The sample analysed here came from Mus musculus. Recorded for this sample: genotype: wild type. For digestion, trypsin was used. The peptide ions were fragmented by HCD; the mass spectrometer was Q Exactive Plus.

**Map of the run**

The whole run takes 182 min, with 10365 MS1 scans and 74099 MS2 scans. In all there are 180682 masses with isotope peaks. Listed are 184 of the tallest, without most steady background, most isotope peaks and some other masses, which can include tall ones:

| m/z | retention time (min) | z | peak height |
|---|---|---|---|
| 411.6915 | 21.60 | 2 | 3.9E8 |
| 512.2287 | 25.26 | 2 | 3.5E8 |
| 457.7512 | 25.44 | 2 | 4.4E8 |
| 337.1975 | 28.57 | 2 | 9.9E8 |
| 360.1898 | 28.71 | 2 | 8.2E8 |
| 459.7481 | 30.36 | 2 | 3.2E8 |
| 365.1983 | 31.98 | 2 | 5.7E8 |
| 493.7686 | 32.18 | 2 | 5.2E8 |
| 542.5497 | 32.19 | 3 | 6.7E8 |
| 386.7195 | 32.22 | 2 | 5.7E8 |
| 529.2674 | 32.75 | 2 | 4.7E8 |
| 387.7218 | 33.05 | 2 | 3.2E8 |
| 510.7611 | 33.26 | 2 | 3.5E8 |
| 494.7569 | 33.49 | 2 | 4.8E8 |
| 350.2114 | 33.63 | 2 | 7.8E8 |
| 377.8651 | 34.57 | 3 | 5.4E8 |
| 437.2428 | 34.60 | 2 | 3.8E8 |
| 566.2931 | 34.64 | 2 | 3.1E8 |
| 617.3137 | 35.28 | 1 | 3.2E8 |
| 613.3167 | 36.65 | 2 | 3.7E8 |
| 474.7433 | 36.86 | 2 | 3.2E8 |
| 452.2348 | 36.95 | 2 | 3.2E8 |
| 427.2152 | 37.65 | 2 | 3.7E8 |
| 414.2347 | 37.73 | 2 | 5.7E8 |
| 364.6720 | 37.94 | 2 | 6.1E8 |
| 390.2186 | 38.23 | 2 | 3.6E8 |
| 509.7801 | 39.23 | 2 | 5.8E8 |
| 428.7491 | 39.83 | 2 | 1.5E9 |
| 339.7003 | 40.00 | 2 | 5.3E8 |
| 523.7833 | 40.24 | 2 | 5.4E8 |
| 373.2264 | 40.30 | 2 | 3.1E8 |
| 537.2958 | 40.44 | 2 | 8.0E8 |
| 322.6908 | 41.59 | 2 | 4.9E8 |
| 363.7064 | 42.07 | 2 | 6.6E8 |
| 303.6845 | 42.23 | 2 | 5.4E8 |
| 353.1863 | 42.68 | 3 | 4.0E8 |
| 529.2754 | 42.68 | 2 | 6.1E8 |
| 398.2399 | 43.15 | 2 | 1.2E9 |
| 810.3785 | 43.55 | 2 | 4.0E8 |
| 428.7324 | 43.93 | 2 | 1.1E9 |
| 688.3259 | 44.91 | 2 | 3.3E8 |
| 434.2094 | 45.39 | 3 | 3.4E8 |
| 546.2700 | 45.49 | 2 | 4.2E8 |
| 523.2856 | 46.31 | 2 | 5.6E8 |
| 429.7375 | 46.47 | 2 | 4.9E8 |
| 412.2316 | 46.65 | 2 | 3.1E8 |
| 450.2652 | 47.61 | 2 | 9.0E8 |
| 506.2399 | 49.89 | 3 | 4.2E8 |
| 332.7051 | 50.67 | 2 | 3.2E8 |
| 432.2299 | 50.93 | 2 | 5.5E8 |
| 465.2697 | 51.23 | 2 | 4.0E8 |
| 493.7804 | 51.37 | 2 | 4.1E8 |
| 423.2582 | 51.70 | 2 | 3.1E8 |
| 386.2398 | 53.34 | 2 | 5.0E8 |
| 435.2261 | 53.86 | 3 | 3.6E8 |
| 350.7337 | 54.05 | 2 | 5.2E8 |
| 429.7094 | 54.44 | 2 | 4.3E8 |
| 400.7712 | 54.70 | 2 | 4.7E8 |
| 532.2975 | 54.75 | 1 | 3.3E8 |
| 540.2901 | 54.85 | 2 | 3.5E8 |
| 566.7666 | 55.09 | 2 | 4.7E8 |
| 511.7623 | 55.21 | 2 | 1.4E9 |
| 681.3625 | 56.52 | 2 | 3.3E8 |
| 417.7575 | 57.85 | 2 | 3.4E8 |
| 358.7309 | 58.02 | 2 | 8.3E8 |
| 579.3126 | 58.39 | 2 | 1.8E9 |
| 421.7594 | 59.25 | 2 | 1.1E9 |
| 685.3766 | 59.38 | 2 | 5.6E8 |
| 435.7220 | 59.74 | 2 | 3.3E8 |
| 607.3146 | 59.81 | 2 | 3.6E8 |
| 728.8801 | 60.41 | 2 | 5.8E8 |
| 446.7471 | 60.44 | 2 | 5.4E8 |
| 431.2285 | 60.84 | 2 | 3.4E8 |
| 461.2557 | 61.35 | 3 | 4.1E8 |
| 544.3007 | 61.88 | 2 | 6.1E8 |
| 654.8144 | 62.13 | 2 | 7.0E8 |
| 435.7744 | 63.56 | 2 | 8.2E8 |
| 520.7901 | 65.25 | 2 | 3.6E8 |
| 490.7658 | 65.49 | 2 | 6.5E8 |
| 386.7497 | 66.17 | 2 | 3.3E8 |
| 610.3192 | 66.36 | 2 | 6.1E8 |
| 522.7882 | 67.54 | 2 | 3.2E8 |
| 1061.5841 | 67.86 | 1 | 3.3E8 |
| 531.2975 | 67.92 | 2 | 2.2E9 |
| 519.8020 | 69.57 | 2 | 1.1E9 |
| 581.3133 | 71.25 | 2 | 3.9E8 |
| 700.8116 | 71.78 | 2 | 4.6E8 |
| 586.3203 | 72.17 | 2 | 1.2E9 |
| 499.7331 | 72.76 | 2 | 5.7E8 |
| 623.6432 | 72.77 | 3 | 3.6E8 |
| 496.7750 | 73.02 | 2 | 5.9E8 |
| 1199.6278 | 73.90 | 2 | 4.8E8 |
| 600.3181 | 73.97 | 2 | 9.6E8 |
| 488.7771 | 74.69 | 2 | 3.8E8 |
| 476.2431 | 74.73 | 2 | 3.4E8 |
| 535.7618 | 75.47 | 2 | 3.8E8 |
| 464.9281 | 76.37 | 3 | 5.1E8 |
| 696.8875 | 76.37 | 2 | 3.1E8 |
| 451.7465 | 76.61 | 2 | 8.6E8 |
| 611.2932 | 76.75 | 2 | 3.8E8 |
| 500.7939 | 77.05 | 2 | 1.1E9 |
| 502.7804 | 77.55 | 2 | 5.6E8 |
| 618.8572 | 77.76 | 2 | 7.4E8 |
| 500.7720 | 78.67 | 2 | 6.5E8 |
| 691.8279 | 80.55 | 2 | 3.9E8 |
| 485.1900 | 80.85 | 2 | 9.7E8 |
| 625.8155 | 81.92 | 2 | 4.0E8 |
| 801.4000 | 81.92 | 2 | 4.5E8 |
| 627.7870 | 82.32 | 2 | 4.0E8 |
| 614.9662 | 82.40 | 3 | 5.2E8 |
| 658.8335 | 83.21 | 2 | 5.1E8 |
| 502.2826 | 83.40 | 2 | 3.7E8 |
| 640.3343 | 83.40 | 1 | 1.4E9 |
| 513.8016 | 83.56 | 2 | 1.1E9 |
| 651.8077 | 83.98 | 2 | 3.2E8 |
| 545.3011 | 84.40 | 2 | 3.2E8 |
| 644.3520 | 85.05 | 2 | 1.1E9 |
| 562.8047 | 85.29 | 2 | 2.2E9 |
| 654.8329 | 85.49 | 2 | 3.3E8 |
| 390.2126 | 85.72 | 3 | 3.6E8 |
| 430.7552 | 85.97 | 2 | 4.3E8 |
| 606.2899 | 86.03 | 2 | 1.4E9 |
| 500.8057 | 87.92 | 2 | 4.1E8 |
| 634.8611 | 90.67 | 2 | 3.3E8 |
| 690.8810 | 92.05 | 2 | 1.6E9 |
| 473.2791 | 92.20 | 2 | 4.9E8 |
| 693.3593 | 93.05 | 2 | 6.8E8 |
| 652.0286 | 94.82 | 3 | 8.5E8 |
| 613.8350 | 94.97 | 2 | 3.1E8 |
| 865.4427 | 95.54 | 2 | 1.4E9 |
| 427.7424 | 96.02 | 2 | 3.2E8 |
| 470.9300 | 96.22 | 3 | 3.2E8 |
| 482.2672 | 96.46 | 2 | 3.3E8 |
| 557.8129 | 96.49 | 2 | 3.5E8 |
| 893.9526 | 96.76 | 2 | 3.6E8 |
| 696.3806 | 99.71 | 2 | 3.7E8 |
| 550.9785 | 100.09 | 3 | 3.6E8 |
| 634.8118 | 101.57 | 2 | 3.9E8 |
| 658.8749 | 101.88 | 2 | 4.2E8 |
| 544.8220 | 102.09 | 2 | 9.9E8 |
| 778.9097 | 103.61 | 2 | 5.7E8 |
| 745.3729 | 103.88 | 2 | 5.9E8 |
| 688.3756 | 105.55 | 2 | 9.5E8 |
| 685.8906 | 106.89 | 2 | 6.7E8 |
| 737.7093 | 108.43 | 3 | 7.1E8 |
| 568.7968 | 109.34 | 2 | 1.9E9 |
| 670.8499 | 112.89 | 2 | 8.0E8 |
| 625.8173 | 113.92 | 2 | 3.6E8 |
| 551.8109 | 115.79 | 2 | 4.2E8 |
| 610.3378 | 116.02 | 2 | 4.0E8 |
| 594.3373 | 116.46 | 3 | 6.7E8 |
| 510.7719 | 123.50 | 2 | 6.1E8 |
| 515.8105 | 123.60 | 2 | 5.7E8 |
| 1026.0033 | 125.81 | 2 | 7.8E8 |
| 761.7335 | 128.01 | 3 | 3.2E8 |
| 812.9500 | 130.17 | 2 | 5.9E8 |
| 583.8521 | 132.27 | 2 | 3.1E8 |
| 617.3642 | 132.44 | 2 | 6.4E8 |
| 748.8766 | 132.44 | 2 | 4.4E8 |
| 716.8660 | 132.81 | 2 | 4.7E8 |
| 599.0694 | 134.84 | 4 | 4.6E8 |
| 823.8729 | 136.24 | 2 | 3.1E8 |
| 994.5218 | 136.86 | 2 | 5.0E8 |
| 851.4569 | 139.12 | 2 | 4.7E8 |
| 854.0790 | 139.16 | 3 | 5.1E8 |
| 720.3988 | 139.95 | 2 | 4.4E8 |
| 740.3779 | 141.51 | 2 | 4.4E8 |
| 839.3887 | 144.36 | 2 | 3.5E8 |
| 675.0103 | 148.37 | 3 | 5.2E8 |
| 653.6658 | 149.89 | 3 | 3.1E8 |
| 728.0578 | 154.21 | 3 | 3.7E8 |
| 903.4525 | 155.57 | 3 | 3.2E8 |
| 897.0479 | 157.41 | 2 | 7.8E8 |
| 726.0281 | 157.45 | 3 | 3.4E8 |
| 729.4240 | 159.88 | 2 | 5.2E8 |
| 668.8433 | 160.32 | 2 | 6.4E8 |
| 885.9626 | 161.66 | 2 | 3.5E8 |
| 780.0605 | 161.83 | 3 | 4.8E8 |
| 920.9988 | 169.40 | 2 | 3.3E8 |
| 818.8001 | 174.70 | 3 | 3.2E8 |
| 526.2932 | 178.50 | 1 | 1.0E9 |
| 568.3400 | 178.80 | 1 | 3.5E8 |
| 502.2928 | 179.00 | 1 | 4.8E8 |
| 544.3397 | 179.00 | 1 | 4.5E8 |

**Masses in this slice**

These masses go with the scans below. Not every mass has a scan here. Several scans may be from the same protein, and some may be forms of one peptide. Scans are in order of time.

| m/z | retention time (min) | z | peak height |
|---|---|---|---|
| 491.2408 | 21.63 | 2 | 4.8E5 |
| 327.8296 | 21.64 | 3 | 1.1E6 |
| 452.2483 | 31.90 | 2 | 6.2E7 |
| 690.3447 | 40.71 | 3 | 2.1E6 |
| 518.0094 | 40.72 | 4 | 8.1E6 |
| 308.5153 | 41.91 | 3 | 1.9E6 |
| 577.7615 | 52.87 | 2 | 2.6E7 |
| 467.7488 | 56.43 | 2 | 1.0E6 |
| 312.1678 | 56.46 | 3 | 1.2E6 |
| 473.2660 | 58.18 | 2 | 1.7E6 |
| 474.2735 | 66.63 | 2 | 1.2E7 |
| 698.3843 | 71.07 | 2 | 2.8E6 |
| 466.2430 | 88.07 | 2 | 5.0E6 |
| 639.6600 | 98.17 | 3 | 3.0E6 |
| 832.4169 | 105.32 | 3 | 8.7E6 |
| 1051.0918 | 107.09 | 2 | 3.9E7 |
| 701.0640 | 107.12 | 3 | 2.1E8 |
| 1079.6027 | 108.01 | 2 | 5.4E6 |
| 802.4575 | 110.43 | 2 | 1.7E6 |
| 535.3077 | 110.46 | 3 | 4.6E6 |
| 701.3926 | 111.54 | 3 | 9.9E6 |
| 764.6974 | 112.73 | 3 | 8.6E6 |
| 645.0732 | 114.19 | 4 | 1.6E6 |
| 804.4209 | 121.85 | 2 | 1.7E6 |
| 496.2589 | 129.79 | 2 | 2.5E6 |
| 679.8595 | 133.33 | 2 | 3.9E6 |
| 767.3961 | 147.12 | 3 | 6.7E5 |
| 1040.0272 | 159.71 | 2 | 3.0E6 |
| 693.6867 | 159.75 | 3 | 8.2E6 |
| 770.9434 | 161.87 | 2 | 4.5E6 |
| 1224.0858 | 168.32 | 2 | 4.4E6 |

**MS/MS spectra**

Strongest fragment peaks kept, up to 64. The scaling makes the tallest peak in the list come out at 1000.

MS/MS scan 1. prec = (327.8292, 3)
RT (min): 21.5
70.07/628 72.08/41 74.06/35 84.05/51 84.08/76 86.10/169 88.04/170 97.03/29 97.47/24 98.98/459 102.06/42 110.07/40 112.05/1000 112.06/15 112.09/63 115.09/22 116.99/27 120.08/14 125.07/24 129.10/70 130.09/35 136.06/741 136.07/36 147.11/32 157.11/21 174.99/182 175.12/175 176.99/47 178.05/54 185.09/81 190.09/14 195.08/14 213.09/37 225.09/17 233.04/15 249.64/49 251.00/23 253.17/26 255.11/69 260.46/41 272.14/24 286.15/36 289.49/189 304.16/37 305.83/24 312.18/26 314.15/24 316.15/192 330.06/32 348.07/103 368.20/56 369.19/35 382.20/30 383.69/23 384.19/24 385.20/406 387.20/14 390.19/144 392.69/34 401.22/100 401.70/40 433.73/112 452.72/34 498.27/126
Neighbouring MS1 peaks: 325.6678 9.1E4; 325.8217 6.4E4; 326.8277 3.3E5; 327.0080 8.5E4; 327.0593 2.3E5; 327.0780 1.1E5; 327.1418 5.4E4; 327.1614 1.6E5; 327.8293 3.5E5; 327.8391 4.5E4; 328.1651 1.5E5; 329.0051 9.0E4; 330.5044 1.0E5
Peptide: DPDRPPER
Probability correct: 99%
Protein: BTB/POZ domain-containing protein KCTD12 (Kctd12, Q6WVG3)
Labelled peaks:
* 70.07 = Imm-P
* 84.05 = Imm-E-H2O
* 88.04 = a1
* 102.06 = Imm-E
* 112.09 = Imm-R-NH3
* 157.11 = y1-H2O
* 175.12 = y1
* 185.09 = a2
* 195.08 = b2-H2O
* 213.09 = b2
* 249.64 = y4++
* 286.15 = y2-H2O
* 289.49 = y7+++
* 304.16 = y2
* 369.19 = int PDR
* 384.19 = y3-NH3
* 385.20 = y6++
* 401.22 = y3
* 433.73 = y7++
* 498.27 = y4

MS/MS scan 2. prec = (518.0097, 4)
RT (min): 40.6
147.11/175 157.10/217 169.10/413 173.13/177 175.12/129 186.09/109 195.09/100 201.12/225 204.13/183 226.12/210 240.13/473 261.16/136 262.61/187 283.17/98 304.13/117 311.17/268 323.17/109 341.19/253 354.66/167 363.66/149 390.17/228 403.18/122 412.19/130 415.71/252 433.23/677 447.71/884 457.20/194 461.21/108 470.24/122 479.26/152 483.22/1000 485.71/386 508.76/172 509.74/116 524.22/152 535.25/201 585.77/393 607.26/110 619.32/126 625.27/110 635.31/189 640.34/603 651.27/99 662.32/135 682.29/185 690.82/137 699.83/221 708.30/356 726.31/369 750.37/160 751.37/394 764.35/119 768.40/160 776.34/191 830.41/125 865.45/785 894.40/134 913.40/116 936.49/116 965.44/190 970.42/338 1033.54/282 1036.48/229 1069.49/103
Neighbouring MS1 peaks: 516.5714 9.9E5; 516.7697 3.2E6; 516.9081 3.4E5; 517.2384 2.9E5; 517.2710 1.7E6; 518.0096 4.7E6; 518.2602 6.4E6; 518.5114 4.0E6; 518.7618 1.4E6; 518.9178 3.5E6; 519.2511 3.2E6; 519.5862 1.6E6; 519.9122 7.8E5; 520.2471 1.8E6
Peptide: HRDDTTPAAAPAPQGLEHGK
Probability correct: 99%
Protein: FAD-linked sulfhydryl oxidase ALR (Gfer, P56213)
Labelled peaks:
* 147.11 = y1
* 169.10 = int PA
* 186.09 = int QG
* 195.09 = int HG
* 204.13 = y2
* 226.12 = int PQ
* 240.13 = int PAA
* 262.61 = b4++
* 304.13 = b5-H2O++
* 311.17 = int PAAA
* 341.19 = y3
* 354.66 = b6-H2O++
* 363.66 = b6++
* 403.18 = b7-H2O++
* 412.19 = b7++
* 433.23 = y8++
* 447.71 = b8++
* 470.24 = y4
* 479.26 = int PAAAPA
* 483.22 = b9++
* 508.76 = y10-NH3++
* 524.22 = b4
* 607.26 = b5-H2O
* 625.27 = b5
* 640.34 = y6
* 662.32 = int PQGLEH
* 708.30 = b6-H2O
* 726.31 = b6
* 751.37 = y7-NH3
* 768.40 = y7
* 865.45 = y8
* 894.40 = b8
* 936.49 = y9
* 965.44 = b9
* 1033.54 = y10
* 1036.48 = b10
Probable co-eluting peptide: GVEVTVGHEQEEGGK/3 at m/z 518.92, with b2 157.10, y3 261.16, y7 776.34, y8 913.40, y9 970.42, y10 1069.49

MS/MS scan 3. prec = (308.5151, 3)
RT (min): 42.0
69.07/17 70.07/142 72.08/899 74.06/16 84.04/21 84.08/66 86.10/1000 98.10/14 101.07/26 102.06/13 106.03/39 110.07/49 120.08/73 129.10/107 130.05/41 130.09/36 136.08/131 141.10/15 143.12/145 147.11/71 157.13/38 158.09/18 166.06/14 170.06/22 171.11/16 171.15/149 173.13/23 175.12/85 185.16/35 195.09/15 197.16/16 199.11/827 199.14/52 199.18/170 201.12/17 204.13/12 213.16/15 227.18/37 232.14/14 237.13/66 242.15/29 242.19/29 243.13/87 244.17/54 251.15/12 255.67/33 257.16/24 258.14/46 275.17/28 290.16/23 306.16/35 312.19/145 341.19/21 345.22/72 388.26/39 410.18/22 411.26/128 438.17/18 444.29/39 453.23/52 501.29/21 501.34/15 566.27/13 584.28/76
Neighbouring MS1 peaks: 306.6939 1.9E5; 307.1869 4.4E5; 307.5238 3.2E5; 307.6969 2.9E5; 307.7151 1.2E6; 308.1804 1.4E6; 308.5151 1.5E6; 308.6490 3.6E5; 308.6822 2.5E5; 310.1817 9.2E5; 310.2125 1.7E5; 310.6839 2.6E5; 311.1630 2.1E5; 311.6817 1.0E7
Peptide: LLIGADGHK
Probability correct: 95%
Protein: Ubiquinone biosynthesis monooxygenase COQ6, mitochondrial (Coq6, Q8R1S0)
Labelled peaks:
* 74.06 = y1++
* 84.08 = Imm-K-NH3
* 86.10 = Imm-L/I
* 110.07 = Imm-H
* 129.10 = y1-H2O
* 130.09 = y1-NH3
* 147.11 = y1
* 199.18 = a2
* 227.18 = b2
* 242.15 = int IGA
* 341.19 = y3
* 566.27 = y6-H2O
* 584.28 = y6

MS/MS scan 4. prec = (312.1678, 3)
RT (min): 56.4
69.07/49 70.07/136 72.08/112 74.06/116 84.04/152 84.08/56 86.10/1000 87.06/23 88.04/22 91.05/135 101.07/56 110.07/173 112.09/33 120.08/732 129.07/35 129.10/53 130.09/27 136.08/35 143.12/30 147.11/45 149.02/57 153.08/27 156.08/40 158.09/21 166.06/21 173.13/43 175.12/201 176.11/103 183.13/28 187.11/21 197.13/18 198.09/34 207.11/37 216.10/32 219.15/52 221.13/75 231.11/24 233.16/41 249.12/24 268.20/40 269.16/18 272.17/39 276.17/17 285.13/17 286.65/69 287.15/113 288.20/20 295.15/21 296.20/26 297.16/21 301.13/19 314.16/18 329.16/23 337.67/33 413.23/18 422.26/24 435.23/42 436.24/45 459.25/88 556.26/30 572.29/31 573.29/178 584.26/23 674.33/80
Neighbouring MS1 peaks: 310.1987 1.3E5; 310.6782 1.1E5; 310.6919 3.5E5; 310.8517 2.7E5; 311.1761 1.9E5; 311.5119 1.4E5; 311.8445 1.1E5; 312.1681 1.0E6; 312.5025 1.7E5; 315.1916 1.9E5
Peptide: LFTNFHR
Probability correct: 98%
Protein: Phosphatidylinositol transfer protein alpha isoform (Pitpna, P53810)
Labelled peaks:
* 74.06 = Imm-T
* 86.10 = Imm-L/I
* 87.06 = Imm-N
* 110.07 = Imm-H
* 112.09 = Imm-R-NH3
* 120.08 = Imm-F
* 158.09 = y1-NH3
* 175.12 = y1
* 198.09 = int TN-H2O
* 216.10 = int TN
* 221.13 = int FT-CO
* 231.11 = int FT-H2O
* 233.16 = a2
* 249.12 = int FT
* 285.13 = int FH
* 287.15 = y4++
* 295.15 = y2-NH3
* 329.16 = y5-NH3++
* 337.67 = y5++
* 459.25 = y3
* 556.26 = y4-NH3
* 573.29 = y4
* 674.33 = y5

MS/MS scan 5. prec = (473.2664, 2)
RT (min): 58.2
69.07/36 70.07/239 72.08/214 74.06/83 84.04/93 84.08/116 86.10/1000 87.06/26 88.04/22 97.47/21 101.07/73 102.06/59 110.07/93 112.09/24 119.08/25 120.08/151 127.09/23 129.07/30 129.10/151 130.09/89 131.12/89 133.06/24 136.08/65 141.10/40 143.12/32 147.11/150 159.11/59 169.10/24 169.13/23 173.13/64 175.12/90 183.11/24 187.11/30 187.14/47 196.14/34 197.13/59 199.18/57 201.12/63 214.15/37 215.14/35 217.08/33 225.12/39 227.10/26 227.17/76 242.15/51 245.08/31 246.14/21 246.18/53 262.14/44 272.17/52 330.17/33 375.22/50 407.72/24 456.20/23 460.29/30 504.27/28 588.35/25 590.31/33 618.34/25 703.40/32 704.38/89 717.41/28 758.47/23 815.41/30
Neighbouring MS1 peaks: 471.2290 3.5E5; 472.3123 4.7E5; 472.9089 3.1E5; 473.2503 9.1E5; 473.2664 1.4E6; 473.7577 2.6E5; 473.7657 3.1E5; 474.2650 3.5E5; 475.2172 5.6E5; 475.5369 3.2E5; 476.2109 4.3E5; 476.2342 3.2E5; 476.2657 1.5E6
Peptide: IQSLELDK
Probability correct: 99%
Protein: Arf-GAP with SH3 domain, ANK repeat and PH domain-containing protein 1 (Asap1, Q9QWY8)
Labelled peaks:
* 84.04 = Imm-E-H2O
* 84.08 = Imm-K-NH3
* 86.10 = Imm-L/I
* 88.04 = Imm-D
* 101.07 = Imm-Q
* 102.06 = Imm-E
* 129.10 = y1-H2O
* 130.09 = y1-NH3
* 147.11 = y1
* 214.15 = a2
* 225.12 = b2-NH3
* 242.15 = b2
* 262.14 = y2
* 330.17 = int SLE
* 375.22 = y3
* 407.72 = y7-H2O++
* 504.27 = y4
* 704.38 = y6
* 815.41 = y7-NH3

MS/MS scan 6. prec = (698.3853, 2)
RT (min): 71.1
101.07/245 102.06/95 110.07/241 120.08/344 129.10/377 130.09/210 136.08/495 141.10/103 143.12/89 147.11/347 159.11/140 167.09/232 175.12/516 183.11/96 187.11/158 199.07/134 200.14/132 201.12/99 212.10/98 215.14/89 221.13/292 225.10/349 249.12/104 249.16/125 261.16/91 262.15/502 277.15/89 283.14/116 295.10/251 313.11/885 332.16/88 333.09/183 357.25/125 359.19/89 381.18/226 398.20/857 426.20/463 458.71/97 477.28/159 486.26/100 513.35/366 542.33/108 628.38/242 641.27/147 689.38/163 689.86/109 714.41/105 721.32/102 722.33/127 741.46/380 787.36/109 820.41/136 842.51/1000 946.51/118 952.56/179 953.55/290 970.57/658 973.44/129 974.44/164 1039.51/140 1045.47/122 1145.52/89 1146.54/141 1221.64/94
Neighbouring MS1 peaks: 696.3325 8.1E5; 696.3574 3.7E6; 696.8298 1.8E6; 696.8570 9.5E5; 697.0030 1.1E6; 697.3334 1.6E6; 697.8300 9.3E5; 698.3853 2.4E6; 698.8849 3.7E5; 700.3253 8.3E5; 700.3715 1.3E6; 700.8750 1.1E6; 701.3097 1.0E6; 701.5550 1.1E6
Peptide: [Gln->pyro-Glu]-QSNIQTLDRPIK
Probability correct: 99%
Protein: BTB/POZ domain-containing protein KCTD16 (Kctd16, Q5DTY9)
Labelled peaks:
* 101.07 = Imm-Q
* 129.10 = y1-H2O
* 130.09 = y1-NH3
* 147.11 = y1
* 199.07 = b2
* 215.14 = int TL
* 295.10 = b3-H2O
* 313.11 = b3
* 357.25 = y3
* 398.20 = a4
* 426.20 = b4
* 477.28 = y8-NH3++
* 486.26 = int TLDR
* 513.35 = y4
* 542.33 = y9++
* 628.38 = y5
* 689.86 = precursor-NH3++
* 741.46 = y6
* 842.51 = y7
* 952.56 = y8-H2O
* 953.55 = y8-NH3
* 970.57 = y8
* 1039.51 = b9

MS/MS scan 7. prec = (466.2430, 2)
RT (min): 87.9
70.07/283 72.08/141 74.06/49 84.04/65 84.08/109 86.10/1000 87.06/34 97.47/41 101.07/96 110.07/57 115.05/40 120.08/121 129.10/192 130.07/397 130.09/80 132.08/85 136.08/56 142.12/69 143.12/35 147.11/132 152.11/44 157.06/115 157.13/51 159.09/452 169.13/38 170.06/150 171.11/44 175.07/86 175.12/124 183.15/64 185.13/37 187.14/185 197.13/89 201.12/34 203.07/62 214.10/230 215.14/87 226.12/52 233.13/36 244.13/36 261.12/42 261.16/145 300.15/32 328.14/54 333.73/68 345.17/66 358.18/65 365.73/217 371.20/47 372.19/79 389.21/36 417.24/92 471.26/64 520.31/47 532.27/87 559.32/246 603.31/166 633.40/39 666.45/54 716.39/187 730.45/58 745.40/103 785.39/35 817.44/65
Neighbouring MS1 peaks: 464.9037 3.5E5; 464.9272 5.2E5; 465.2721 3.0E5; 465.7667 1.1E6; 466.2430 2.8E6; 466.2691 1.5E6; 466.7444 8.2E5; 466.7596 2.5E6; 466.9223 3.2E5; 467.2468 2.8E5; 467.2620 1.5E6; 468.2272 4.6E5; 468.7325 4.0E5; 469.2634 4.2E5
Peptide: WWGLQNK
Probability correct: 99%
Protein: Phosphatidylinositol transfer protein alpha isoform (Pitpna, P53810)
Labelled peaks:
* 84.04 = Imm-Q-NH3
* 84.08 = Imm-K-NH3
* 86.10 = Imm-L/I
* 87.06 = Imm-N
* 101.07 = Imm-Q
* 129.10 = y1-H2O
* 130.09 = y1-NH3
* 147.11 = y1
* 159.09 = Imm-W
* 244.13 = y2-NH3
* 261.16 = y2
* 345.17 = a2
* 371.20 = y3-H2O
* 372.19 = y3-NH3
* 389.21 = y3
* 559.32 = y5
* 745.40 = y6
Probable co-eluting peptide: LTLADIER/2 at m/z 465.77, with y1 175.12, b2 215.14, y3 417.24, y4 532.27, y5 603.31, y6 716.39, y7 817.44

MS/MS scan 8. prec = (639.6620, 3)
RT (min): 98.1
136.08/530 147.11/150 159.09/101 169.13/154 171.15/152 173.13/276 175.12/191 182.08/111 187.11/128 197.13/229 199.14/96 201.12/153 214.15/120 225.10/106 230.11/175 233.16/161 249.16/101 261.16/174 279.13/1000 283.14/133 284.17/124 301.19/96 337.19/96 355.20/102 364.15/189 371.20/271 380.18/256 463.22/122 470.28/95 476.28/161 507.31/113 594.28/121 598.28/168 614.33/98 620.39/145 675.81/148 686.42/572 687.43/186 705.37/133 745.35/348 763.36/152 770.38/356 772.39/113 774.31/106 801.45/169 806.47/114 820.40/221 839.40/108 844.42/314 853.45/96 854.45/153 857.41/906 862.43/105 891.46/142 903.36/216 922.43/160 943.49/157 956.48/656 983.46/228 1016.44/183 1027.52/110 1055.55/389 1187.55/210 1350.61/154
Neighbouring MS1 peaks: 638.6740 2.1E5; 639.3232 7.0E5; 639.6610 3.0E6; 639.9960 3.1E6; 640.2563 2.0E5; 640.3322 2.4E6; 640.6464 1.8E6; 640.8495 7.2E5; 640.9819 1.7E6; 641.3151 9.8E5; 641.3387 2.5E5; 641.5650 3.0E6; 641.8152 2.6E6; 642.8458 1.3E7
Peptide: QGTLSEFVVVSGNEVSHK
Probability correct: 99%
Protein: NAD(P)H oxidoreductase RTN4IP1, mitochondrial (Rtn4ip1, Q924D0)
Labelled peaks:
* 147.11 = y1
* 284.17 = y2
* 364.15 = int SEF
* 371.20 = y3
* 463.22 = int SEFV
* 598.28 = b6-H2O
* 745.35 = b7-H2O
* 763.36 = b7
* 770.38 = y7
* 839.40 = y8-H2O
* 844.42 = b8-H2O
* 857.41 = y8
* 862.43 = b8
* 943.49 = b9-H2O
* 956.48 = y9
* 1055.55 = y10

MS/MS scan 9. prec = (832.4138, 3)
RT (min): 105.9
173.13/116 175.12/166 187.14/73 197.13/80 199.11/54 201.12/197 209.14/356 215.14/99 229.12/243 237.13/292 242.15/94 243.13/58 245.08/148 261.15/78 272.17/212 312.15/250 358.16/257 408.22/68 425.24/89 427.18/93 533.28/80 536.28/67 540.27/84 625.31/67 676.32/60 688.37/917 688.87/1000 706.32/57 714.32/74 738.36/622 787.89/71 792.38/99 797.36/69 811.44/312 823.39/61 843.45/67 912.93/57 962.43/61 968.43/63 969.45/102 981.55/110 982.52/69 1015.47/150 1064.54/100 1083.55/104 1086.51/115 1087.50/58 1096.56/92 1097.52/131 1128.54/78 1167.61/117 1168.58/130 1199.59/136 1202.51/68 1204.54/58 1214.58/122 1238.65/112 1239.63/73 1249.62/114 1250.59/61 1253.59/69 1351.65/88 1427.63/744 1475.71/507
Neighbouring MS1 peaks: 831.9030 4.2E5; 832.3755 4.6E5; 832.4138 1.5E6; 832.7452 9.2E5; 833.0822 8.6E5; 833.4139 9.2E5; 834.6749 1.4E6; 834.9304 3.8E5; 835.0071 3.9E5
Peptide: IDELSLYSVPEGQSK[Carbamidomethyl]YVEEPR
Probability correct: 70%
Protein: MICOS complex subunit Mic26 (Apoo, Q9DCZ4), if the peptide is right
Labelled peaks:
* 175.12 = y1
* 201.12 = a2
* 229.12 = b2
* 272.17 = y2
* 358.16 = b3
* 540.27 = b5-H2O
* 625.31 = y10++
* 738.36 = y12++
* 787.89 = y13++
* 792.38 = y6
* 912.93 = y15++
* 1064.54 = y8
* 1249.62 = y10
* 1475.71 = y12

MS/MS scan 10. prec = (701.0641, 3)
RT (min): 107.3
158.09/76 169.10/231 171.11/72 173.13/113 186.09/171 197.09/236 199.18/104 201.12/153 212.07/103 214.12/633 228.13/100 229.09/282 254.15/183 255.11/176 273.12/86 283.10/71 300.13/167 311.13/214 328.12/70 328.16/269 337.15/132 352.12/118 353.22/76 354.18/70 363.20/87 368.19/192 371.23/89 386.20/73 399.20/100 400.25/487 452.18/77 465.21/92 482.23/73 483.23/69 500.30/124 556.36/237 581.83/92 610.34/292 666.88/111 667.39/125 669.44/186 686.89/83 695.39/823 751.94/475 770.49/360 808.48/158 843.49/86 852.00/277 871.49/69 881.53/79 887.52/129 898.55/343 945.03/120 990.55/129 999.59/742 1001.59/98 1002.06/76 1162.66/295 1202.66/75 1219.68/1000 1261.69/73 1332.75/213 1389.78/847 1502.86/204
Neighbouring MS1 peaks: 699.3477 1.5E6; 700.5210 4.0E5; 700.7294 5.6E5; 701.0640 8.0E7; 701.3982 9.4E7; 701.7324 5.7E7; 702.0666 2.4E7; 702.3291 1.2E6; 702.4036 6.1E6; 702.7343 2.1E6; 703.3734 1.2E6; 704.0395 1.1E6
Peptide: VNNASLIGLGYTQTLRPGVK
Probability correct: 99%
Protein: Non-selective voltage-gated ion channel VDAC3 (Vdac3, Q60931)
Labelled peaks:
* 158.09 = int NA-CO
* 171.11 = int IG
* 173.13 = int SL-CO
* 186.09 = int NA
* 197.09 = b2-NH3
* 201.12 = int SL
* 214.12 = b2
* 228.13 = int GLG
* 229.09 = int NN
* 254.15 = int PGV
* 255.11 = int NAS-H2O
* 273.12 = int NAS
* 300.13 = int NNA
* 311.13 = b3-NH3
* 328.16 = b3
* 371.23 = int SLIG
* 386.20 = int NASL
* 399.20 = b4
* 400.25 = y4
* 500.30 = y9++
* 556.36 = y5
* 581.83 = y10++
* 610.34 = y11++
* 666.88 = y12++
* 667.39 = y12++ isotope
* 669.44 = y6
* 695.39 = y13++
* 751.94 = y14++
* 770.49 = y7
* 808.48 = y15++
* 852.00 = y16++
* 881.53 = y8-NH3
* 887.52 = y17++
* 898.55 = y8
* 999.59 = y9
* 1162.66 = y10
* 1202.66 = y11-NH3
* 1219.68 = y11
* 1332.75 = y12
* 1389.78 = y13
* 1502.86 = y14

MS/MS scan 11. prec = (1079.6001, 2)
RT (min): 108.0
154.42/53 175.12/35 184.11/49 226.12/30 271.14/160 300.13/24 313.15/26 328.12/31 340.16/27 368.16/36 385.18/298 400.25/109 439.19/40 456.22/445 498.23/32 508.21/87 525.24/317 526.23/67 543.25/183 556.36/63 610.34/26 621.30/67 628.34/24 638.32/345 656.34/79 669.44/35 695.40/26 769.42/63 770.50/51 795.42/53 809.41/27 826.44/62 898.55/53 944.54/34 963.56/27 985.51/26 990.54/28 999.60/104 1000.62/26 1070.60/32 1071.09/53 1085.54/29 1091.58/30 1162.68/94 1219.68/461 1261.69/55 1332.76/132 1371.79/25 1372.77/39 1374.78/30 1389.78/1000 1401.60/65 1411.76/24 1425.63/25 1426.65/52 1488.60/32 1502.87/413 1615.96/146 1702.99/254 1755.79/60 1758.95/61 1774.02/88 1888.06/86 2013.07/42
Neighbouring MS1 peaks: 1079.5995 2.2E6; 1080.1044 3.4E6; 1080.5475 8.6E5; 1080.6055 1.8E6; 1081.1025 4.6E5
Against scan 10, the neutral mass is about 57.02 Da heavier. The peaks in common include that scan's y8, y9, y11, y11++, y12, y13, y13++ and y14. Shifted by that mass: that scan's b2 to 271.14, b3 to 385.18, b4 to 456.22.
Peptide: [Carbamidomethyl]-VNNASLIGLGYTQTLRPGVK
Probability correct: 65%
Protein: Non-selective voltage-gated ion channel VDAC3 (Vdac3, Q60931), if the peptide is right
Labelled peaks:
* 271.14 = b2
* 300.13 = int NNA
* 368.16 = b3-NH3
* 385.18 = b3
* 400.25 = y4
* 439.19 = b4-NH3
* 456.22 = b4
* 525.24 = b5-H2O
* 526.23 = b5-NH3
* 543.25 = b5
* 556.36 = y5
* 610.34 = y11++
* 628.34 = a6
* 638.32 = b6-H2O
* 656.34 = b6
* 669.44 = y6
* 695.40 = y13++
* 769.42 = b7
* 770.50 = y7
* 809.41 = b8-NH3
* 826.44 = b8
* 898.55 = y8
* 944.54 = y18++
* 999.60 = y9
* 1070.60 = precursor-H2O++
* 1071.09 = precursor-NH3++
* 1219.68 = y11
* 1332.76 = y12
* 1371.79 = y13-H2O
* 1372.77 = y13-NH3
* 1389.78 = y13
* 1502.87 = y14
* 1615.96 = y15
* 1702.99 = y16
* 1758.95 = b16
* 1774.02 = y17
* 1888.06 = y18

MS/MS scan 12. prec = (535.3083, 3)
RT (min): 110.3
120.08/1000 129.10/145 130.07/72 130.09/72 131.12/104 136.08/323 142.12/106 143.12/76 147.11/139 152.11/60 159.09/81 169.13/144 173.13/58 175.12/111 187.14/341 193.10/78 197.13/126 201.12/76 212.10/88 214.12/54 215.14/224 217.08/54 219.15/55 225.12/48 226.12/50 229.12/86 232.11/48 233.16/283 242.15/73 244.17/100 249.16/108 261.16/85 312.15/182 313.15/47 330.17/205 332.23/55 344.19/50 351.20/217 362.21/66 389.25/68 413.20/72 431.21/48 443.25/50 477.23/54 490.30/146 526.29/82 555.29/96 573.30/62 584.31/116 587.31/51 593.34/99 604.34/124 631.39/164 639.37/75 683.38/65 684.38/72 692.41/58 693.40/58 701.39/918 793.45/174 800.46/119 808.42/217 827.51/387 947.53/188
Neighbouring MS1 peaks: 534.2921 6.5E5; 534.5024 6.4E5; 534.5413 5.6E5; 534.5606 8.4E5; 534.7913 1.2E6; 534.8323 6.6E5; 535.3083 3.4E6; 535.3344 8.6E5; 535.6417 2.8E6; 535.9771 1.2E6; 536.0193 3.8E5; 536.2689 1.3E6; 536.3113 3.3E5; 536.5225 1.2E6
Peptide: LTLDTIFVPNTGK[Carbamidomethyl]K
Probability correct: 90%
Protein: Non-selective voltage-gated ion channel VDAC3 (Vdac3, Q60931)
Labelled peaks:
* 120.08 = Imm-F
* 129.10 = y1-H2O
* 130.09 = y1-NH3
* 147.11 = y1
* 187.14 = a2
* 197.13 = b2-H2O
* 201.12 = int LD-CO
* 212.10 = int PN
* 215.14 = b2
* 217.08 = int DT
* 229.12 = int LD
* 233.16 = int IF-CO
* 261.16 = int IF
* 312.15 = int TLD-H2O
* 330.17 = int TLD
* 332.23 = y2
* 344.19 = int FVP
* 351.20 = y6++
* 362.21 = int TIF
* 389.25 = y3
* 431.21 = int TLDT
* 443.25 = b4
* 477.23 = int DTIF
* 490.30 = y4
* 526.29 = b5-H2O
* 555.29 = int PNTGK[Carbamidomethyl]
* 587.31 = y5-NH3
* 604.34 = y5
* 639.37 = b6-H2O
* 683.38 = y6-H2O
* 701.39 = y6
* 800.46 = y7
* 947.53 = y8

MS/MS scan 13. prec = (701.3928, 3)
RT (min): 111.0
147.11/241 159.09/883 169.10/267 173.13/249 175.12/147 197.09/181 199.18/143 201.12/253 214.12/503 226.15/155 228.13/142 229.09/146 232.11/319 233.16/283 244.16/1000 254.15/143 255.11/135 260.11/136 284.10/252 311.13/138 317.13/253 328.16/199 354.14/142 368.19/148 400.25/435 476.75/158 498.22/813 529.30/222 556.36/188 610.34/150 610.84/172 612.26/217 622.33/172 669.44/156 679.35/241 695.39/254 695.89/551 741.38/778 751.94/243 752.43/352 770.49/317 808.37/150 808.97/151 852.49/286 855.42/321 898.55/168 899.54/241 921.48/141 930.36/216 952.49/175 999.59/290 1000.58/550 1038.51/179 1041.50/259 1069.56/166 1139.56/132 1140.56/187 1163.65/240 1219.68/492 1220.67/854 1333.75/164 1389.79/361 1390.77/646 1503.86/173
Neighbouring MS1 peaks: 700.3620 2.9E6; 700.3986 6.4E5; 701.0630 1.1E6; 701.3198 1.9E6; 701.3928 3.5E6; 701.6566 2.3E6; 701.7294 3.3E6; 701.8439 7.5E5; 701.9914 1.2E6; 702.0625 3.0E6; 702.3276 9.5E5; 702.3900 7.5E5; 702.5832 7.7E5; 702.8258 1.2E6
Relative to scan 10, the neutral mass is about 0.99 Da heavier. The peaks in common include scan 10's b2, b3, y4, y5, y6 and y7. Shifted by that mass, divided by the ion's charge: that scan's y8 to 899.54, y9 to 1000.58, y10 to 1163.65, y11 to 1220.67, y11++ to 610.84.
Peptide: VNNASLIGLGYTQ[Deamidated]TLRPGVK
Probability correct: 95%
Protein: Non-selective voltage-gated ion channel VDAC3 (Vdac3, Q60931)
Labelled peaks:
* 147.11 = y1
* 197.09 = b2-NH3
* 214.12 = b2
* 228.13 = int GLG
* 254.15 = int PGV
* 311.13 = b3-NH3
* 328.16 = b3
* 400.25 = y4
* 556.36 = y5
* 610.84 = y11++
* 669.44 = y6
* 695.39 = precursor-H2O+++
* 695.89 = y13++
* 752.43 = y14++
* 770.49 = y7
* 808.97 = y15++
* 852.49 = y16++
* 899.54 = y8
* 1000.58 = y9
* 1163.65 = y10
* 1220.67 = y11
* 1333.75 = y12
* 1390.77 = y13
* 1503.86 = y14

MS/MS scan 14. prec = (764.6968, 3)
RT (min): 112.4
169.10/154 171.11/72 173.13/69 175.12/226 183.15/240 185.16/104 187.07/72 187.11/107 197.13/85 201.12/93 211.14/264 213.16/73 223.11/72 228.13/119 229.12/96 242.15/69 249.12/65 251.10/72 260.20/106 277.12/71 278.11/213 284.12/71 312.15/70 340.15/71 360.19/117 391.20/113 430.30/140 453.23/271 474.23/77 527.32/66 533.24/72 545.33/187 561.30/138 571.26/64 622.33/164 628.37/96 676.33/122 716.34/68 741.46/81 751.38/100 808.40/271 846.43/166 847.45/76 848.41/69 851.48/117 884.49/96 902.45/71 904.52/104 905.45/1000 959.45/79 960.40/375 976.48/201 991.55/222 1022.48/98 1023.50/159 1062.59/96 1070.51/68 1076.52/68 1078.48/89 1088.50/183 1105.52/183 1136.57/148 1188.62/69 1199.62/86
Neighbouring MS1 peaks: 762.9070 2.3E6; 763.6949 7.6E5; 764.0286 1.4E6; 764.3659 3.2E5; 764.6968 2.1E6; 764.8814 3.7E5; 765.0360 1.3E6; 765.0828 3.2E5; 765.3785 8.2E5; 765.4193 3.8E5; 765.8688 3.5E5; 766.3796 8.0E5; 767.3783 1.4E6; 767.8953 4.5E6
Peptide: GLGAAEFGGAAGEVEAPGETFAQR
Probability correct: 90%
Protein: Polymerase (RNA) II (DNA directed) polypeptide M (Polr2m, A0A3B2WBC6)
Labelled peaks:
* 171.11 = b2
* 175.12 = y1
* 228.13 = b3
* 242.15 = int LGA
* 284.12 = int PGE
* 453.23 = y8++
* 622.33 = y5
* 751.38 = y6
* 808.40 = y7
* 902.45 = b11
* 905.45 = y8
* 959.45 = b12
* 976.48 = y9
* 1088.50 = b13
* 1105.52 = y10

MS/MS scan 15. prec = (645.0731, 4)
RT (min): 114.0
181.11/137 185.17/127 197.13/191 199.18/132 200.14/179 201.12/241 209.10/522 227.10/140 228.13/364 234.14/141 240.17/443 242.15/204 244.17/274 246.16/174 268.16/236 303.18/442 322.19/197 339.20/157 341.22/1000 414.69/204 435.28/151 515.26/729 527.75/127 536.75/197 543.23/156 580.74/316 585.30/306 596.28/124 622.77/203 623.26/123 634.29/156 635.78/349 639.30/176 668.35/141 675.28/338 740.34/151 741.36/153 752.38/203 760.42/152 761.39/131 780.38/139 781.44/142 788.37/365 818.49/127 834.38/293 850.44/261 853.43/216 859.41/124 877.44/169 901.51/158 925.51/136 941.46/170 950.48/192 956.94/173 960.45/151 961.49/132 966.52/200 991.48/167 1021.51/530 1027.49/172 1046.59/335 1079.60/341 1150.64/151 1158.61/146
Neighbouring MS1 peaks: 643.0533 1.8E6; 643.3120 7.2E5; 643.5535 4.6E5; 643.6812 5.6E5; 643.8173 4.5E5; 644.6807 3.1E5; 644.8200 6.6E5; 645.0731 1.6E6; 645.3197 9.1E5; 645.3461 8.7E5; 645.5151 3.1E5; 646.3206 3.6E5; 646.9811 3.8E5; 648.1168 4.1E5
Peptide: VQLEN[Deamidated]QVHGVHFNITAIC[Carbamidomethyl]PDGAR isolated at M+1
Probability correct: 45%
Lower-ranked matches: VQLENQVHGVHFN[Deamidated]ITAIC[Carbamidomethyl]PDGAR isolated at M+1 (confidence 30%); VQLENQ[Deamidated]VHGVHFNITAIC[Carbamidomethyl]PDGAR isolated at M+1 (confidence 10%)
Protein: Integrin beta-8 (Itgb8, Q0VBD0)
Labelled peaks (best match):
* 200.14 = a2
* 228.13 = b2
* 246.16 = y2
* 303.18 = y3
* 341.22 = b3
* 515.26 = y5
* 675.28 = y6
* 788.37 = y7
* 850.44 = b15-H2O++
* 859.41 = y8
* 960.45 = y9

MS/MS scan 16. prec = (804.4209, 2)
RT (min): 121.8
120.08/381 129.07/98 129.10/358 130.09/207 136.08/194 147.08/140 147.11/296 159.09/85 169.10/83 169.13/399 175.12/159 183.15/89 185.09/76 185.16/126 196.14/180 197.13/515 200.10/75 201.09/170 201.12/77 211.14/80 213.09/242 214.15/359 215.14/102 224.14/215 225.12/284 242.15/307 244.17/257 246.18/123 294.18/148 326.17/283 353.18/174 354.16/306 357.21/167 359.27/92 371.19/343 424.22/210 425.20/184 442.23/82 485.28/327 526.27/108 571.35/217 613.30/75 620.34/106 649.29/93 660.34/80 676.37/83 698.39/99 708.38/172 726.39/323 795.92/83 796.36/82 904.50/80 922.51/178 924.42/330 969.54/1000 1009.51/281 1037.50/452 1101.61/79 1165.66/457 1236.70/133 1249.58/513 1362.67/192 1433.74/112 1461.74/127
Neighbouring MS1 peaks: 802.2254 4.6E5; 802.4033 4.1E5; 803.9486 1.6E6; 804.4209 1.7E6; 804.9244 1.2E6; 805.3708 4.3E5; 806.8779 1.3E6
Peptide: REAEYFQLPDLVK
Probability correct: 90%
Protein: BTB/POZ domain-containing protein KCTD16 (Kctd16, Q5DTY9)
Labelled peaks:
* 120.08 = Imm-F
* 129.10 = y1-H2O
* 130.09 = y1-NH3
* 136.08 = Imm-Y
* 147.11 = y1
* 246.18 = y2
* 326.17 = int LPD
* 359.27 = y3
* 571.35 = y5
* 649.29 = b5
* 795.92 = precursor-NH3++
* 796.36 = b6
* 924.42 = b7
* 1009.51 = a8
* 1037.50 = b8
* 1249.58 = b10
* 1362.67 = b11
* 1433.74 = y12-H2O
* 1461.74 = b12
Probable co-eluting peptide: QLEAPVPPVMTSLPK/2 at m/z 803.95, with b2 242.15, y2 244.17, b3 371.19, b4 442.23, y6 676.37, y9 969.54, y11 1165.66, y12 1236.70

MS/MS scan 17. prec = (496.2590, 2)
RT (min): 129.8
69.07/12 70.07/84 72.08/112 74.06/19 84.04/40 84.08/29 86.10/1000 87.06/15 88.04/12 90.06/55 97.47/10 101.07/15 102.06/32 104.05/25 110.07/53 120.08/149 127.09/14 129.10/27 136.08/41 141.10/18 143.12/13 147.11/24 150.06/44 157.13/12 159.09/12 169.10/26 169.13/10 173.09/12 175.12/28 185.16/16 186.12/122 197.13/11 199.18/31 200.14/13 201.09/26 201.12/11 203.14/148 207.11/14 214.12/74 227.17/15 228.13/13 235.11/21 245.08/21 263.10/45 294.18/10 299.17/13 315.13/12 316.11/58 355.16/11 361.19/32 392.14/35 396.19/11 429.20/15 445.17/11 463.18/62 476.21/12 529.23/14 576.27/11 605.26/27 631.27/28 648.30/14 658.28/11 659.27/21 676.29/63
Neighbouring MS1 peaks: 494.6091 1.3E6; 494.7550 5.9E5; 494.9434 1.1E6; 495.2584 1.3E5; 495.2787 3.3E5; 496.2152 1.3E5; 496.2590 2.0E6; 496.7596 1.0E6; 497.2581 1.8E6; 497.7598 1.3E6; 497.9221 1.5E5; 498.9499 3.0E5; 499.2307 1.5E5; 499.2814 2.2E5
Peptide: NVFDEAILA
Probability correct: 99%
Protein: Cell division control protein 42 homolog (Cdc42, P60766)
Labelled peaks:
* 72.08 = Imm-V
* 84.04 = Imm-E-H2O
* 86.10 = Imm-L/I
* 87.06 = a1
* 88.04 = Imm-D
* 90.06 = y1
* 102.06 = Imm-E
* 120.08 = Imm-F
* 173.09 = int EA-CO
* 186.12 = a2
* 199.18 = int IL-CO
* 201.09 = int EA
* 203.14 = y2
* 214.12 = b2
* 227.17 = int IL
* 235.11 = int FD-CO
* 245.08 = int DE
* 263.10 = int FD
* 316.11 = int DEA
* 361.19 = b3
* 392.14 = int FDE
* 429.20 = int DEAI
* 463.18 = int FDEA
* 476.21 = b4
* 605.26 = b5
* 648.30 = a6
* 658.28 = b6-H2O
* 659.27 = b6-NH3
* 676.29 = b6

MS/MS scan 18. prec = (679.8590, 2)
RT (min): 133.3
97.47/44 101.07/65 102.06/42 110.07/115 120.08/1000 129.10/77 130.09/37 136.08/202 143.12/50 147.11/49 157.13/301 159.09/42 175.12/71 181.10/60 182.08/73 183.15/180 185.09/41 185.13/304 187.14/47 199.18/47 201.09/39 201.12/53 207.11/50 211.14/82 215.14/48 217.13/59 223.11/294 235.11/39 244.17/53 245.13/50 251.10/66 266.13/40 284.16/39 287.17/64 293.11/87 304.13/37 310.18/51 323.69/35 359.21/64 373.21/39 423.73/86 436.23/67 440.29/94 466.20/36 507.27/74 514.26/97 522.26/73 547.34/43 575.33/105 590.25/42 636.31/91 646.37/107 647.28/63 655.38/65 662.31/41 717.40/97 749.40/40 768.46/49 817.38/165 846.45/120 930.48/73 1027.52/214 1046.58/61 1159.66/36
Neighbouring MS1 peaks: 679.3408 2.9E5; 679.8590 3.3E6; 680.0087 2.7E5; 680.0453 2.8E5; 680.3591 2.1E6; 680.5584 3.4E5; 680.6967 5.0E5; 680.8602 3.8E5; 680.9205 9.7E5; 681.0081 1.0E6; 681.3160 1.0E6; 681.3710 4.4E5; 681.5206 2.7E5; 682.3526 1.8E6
Peptide: ALFPLGLGHAAEY
Probability correct: 99%
Protein: Ubiquinone biosynthesis monooxygenase COQ6, mitochondrial (Coq6, Q8R1S0)
Labelled peaks:
* 102.06 = Imm-E
* 110.07 = Imm-H
* 120.08 = Imm-F
* 136.08 = Imm-Y
* 157.13 = a2
* 182.08 = y1
* 183.15 = int PL-CO
* 185.13 = b2
* 201.09 = int AE
* 211.14 = int PL
* 217.13 = int FP-CO
* 245.13 = int FP
* 266.13 = int GHA
* 293.11 = y2-H2O
* 514.26 = y10++
* 575.33 = int PLGLGH
* 590.25 = y5
* 647.28 = y6
* 817.38 = y8
* 930.48 = y9
* 1027.52 = y10

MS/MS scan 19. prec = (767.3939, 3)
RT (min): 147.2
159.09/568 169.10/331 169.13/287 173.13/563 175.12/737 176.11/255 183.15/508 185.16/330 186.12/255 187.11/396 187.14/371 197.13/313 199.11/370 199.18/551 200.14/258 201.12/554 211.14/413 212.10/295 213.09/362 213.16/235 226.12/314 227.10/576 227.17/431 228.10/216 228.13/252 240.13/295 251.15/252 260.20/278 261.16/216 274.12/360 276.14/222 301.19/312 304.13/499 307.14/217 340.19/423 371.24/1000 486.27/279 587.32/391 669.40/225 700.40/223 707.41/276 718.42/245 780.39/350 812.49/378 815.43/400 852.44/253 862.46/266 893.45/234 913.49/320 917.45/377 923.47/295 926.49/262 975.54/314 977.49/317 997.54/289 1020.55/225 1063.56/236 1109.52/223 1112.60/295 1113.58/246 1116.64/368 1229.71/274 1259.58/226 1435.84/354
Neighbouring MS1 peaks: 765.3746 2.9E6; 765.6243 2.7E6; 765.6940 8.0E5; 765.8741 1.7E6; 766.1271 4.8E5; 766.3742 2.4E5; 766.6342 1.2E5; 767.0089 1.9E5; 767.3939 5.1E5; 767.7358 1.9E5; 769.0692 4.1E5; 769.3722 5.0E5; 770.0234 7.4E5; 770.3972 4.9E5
Peptide: IPELSGPAFLQDIHSVSSLC[Carbamidomethyl]K isolated at M+2
Probability correct: 50%
Lower-ranked matches: IPELSGPAFLQ[Deamidated]DIHSVSSLC[Carbamidomethyl]K isolated at M+1 (confidence 30%)
Protein: Rho GTPase-activating protein 33 (Arhgap33, Q80YF9), if the peptide is right
Labelled peaks (best match):
* 183.15 = a2
* 211.14 = b2
* 307.14 = y2
* 340.19 = b3
* 780.39 = y7
* 917.45 = y8
* 923.47 = y17++

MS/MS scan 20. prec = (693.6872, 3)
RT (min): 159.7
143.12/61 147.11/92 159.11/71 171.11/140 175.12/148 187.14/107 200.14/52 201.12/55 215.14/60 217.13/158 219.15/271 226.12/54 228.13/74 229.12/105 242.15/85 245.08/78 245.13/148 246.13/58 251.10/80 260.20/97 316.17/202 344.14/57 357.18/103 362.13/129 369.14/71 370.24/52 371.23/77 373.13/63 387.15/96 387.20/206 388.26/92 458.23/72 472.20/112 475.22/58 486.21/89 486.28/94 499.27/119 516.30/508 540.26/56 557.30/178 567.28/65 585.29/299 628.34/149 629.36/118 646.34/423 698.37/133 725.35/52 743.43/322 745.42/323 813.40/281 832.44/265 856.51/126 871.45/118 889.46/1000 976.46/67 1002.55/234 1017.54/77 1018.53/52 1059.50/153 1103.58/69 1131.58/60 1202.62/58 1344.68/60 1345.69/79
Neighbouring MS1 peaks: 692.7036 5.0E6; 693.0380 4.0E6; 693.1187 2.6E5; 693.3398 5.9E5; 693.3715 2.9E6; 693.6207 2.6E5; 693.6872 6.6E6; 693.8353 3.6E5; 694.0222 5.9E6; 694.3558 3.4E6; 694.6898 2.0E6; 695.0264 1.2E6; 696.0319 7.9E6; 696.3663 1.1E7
Peptide: LGADEVIDYTLGSVEEQLK
Probability correct: 99%
Protein: NAD(P)H oxidoreductase RTN4IP1, mitochondrial (Rtn4ip1, Q924D0)
Labelled peaks:
* 143.12 = a2
* 147.11 = y1
* 171.11 = b2
* 187.14 = int TL-CO
* 201.12 = int EV-CO
* 215.14 = int TL
* 229.12 = int EV
* 242.15 = b3
* 245.08 = int DE
* 260.20 = y2
* 344.14 = int DEV
* 357.18 = b4
* 369.14 = int EEQ-H2O
* 370.24 = y3-H2O
* 371.23 = y3-NH3
* 373.13 = int GADE
* 387.15 = int EEQ
* 388.26 = y3
* 567.28 = b6-H2O
* 585.29 = b6
* 646.34 = y5
* 698.37 = b7
* 813.40 = b8
* 832.44 = y7
* 871.45 = y8-H2O
* 889.46 = y8
* 976.46 = b9
* 1002.55 = y9
* 1059.50 = b10-H2O
* 1103.58 = y10

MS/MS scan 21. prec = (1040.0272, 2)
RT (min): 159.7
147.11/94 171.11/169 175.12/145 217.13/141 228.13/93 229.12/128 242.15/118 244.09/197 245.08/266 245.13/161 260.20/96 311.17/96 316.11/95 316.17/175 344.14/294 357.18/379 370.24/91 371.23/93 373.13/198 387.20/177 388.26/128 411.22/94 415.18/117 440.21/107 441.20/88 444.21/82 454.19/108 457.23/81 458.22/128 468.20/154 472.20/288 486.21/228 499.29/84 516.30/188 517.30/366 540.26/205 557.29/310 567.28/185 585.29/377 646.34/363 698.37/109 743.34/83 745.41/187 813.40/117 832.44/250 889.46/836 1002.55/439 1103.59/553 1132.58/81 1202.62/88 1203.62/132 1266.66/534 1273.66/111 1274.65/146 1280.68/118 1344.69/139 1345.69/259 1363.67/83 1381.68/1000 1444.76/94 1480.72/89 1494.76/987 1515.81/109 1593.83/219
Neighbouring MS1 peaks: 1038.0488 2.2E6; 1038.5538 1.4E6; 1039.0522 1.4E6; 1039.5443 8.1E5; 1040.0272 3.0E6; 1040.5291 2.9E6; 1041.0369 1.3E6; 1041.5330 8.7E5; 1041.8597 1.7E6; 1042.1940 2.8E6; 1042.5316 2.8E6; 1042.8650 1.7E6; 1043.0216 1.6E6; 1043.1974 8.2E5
Same neutral mass as scan 20, in a different charge state and at about the same time. The peaks in common include scan 20's y1, y2, y3, y5, y7, y8, y9 and y10.
Peptide: LGADEVIDYTLGSVEEQLK
Probability correct: 99%
Protein: NAD(P)H oxidoreductase RTN4IP1, mitochondrial (Rtn4ip1, Q924D0)
Labelled peaks:
* 147.11 = y1
* 171.11 = b2
* 229.12 = int EV
* 242.15 = b3
* 244.09 = int GAD
* 245.08 = int DE
* 260.20 = y2
* 316.11 = int ADE
* 344.14 = int DEV
* 357.18 = b4
* 370.24 = y3-H2O
* 371.23 = y3-NH3
* 373.13 = int GADE
* 388.26 = y3
* 415.18 = int ADEV
* 457.23 = int DEVI
* 468.20 = b5-H2O
* 499.29 = y4-H2O
* 517.30 = y4
* 557.29 = a6
* 567.28 = b6-H2O
* 585.29 = b6
* 646.34 = y5
* 698.37 = b7
* 745.41 = y6
* 813.40 = b8
* 832.44 = y7
* 889.46 = y8
* 1002.55 = y9
* 1103.59 = y10
* 1266.66 = y11
* 1363.67 = y12-H2O
* 1381.68 = y12
* 1494.76 = y13
* 1593.83 = y14

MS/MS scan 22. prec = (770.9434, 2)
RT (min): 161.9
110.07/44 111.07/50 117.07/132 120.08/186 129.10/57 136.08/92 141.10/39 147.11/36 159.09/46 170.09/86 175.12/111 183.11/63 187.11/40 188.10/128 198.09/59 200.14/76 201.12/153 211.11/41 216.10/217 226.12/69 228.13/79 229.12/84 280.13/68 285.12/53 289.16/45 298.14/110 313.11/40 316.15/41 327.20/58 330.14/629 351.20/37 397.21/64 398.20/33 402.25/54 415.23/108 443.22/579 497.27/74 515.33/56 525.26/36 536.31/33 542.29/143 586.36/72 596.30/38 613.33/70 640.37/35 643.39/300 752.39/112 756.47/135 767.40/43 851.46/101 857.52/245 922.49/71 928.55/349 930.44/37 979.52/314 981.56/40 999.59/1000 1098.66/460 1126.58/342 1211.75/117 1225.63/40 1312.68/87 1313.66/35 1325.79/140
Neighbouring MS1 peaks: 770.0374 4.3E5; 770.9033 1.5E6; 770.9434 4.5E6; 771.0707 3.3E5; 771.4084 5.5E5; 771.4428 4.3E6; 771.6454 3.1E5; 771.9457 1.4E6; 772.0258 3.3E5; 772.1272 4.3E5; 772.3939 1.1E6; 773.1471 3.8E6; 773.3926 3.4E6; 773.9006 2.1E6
Peptide: QSNIQTLDRPIKK
Probability correct: 85%
Protein: BTB/POZ domain-containing protein KCTD16 (Kctd16, Q5DTY9)
Labelled peaks:
* 129.10 = y1-H2O
* 147.11 = y1
* 188.10 = a2
* 198.09 = b2-H2O
* 216.10 = b2
* 313.11 = b3-NH3
* 330.14 = b3
* 415.23 = a4
* 443.22 = b4
* 756.47 = y6
* 767.40 = b7-H2O
* 1098.66 = y9
* 1211.75 = y10
* 1325.79 = y11
Probable co-eluting peptide: EVSVFGAVSELFTR/2 at m/z 770.90, with y1 175.12, b2 229.12, b3 316.15, y4 536.31, y6 752.39, y7 851.46, y8 922.49, y9 979.52, y10 1126.58, y12 1312.68

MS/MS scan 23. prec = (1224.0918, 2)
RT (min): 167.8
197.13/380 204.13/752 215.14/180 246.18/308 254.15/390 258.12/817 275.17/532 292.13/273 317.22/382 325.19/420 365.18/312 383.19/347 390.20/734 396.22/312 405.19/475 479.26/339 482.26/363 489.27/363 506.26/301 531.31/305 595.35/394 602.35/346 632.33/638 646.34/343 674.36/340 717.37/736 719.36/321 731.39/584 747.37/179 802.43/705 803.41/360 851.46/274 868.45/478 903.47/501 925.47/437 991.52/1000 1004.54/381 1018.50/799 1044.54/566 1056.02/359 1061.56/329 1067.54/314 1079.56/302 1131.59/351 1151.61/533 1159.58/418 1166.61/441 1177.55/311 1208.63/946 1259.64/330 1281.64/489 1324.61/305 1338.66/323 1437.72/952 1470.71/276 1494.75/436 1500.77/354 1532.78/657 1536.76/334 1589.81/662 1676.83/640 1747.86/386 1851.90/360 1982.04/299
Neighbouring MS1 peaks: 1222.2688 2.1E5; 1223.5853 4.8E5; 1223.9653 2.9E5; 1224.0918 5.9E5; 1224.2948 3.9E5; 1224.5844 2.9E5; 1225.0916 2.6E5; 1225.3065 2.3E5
Peptide: WAFFM[Oxidation]ASGPYLDEIAELVDAGK isolated at M+1
Probability correct: 99%
Protein: NAD(P)H oxidoreductase RTN4IP1, mitochondrial (Rtn4ip1, Q924D0)
Labelled peaks:
* 204.13 = y2
* 258.12 = b2
* 275.17 = y3
* 390.20 = y4
* 405.19 = b3
* 489.27 = y5
* 602.35 = y6
* 731.39 = y7
* 802.43 = y8
* 1044.54 = y10
* 1159.58 = y11
* 1532.78 = y14
* 1589.81 = y15
* 1676.83 = y16
* 1747.86 = y17

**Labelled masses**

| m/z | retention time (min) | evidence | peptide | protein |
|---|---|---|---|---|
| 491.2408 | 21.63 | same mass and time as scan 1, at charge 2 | DPDRPPER | Kctd12 |
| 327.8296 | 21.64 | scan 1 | DPDRPPER | Kctd12 |
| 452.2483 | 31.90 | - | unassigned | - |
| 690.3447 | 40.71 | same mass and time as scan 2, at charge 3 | HRDDTTPAAAPAPQGLEHGK | Gfer |
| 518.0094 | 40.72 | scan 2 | HRDDTTPAAAPAPQGLEHGK | Gfer |
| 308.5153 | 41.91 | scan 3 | LLIGADGHK | Coq6 |
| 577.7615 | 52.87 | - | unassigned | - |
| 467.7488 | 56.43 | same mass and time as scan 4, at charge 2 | LFTNFHR | Pitpna |
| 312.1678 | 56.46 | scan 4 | LFTNFHR | Pitpna |
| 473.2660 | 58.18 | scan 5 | IQSLELDK | Asap1 |
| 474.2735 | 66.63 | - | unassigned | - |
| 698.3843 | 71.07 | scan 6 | [Gln->pyro-Glu]-QSNIQTLDRPIK | Kctd16 |
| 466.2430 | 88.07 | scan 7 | WWGLQNK | Pitpna |
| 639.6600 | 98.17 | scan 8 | QGTLSEFVVVSGNEVSHK | Rtn4ip1 |
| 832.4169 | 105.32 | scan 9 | IDELSLYSVPEGQSK[Carbamidomethyl]YVEEPR (uncertain) | Apoo, if the peptide is right |
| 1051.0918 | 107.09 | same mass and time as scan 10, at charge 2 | VNNASLIGLGYTQTLRPGVK | Vdac3 |
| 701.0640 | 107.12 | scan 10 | VNNASLIGLGYTQTLRPGVK | Vdac3 |
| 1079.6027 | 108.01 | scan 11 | [Carbamidomethyl]-VNNASLIGLGYTQTLRPGVK (uncertain) | Vdac3, if the peptide is right |
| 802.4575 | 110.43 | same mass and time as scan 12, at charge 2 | LTLDTIFVPNTGK[Carbamidomethyl]K | Vdac3 |
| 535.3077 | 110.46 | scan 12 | LTLDTIFVPNTGK[Carbamidomethyl]K | Vdac3 |
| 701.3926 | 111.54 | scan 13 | VNNASLIGLGYTQ[Deamidated]TLRPGVK | Vdac3 |
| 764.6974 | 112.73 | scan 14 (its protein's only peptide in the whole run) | GLGAAEFGGAAGEVEAPGETFAQR | Polr2m (rests on one peptide) |
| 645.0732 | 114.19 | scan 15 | VQLEN[Deamidated]QVHGVHFNITAIC[Carbamidomethyl]PDGAR isolated at M+1 (uncertain) | Itgb8 |
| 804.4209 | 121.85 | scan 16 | REAEYFQLPDLVK | Kctd16 |
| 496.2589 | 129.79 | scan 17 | NVFDEAILA | Cdc42 |
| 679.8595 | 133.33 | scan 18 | ALFPLGLGHAAEY | Coq6 |
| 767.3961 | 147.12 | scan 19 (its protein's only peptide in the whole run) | IPELSGPAFLQDIHSVSSLC[Carbamidomethyl]K isolated at M+2 (only a guess) | Arhgap33, if the peptide is right (rests on one peptide) |
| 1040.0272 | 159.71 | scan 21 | LGADEVIDYTLGSVEEQLK | Rtn4ip1 |
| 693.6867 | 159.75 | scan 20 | LGADEVIDYTLGSVEEQLK | Rtn4ip1 |
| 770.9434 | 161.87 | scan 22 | QSNIQTLDRPIKK | Kctd16 |
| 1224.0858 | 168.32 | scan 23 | WAFFM[Oxidation]ASGPYLDEIAELVDAGK isolated at M+1 | Rtn4ip1 |

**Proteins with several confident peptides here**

- Scans 3 and 18: 2 peptides of Ubiquinone biosynthesis monooxygenase COQ6, mitochondrial (Coq6, Q8R1S0). These scans cover residues 211-219 and 352-364 of its 476 residues.
- Scans 4 and 7: 2 peptides of Phosphatidylinositol transfer protein alpha isoform (Pitpna, P53810). These scans cover residues 203-209 and 221-227 of its 271 residues.
- Scans 6, 16 and 22: 3 peptides of BTB/POZ domain-containing protein KCTD16 (Kctd16, Q5DTY9). These scans cover residues 108-120 and 335-347 of its 427 residues.
- Scans 8, 20, 21 and 23: 3 peptides of NAD(P)H oxidoreductase RTN4IP1, mitochondrial (Rtn4ip1, Q924D0). These scans cover residues 152-169, 247-265 and 340-361 of its 396 residues.
- Scans 10, 12 and 13: 2 peptides of Non-selective voltage-gated ion channel VDAC3 (Vdac3, Q60931). These scans cover residues 97-110 and 237-256 of its 283 residues. Scan 11 may belong here too.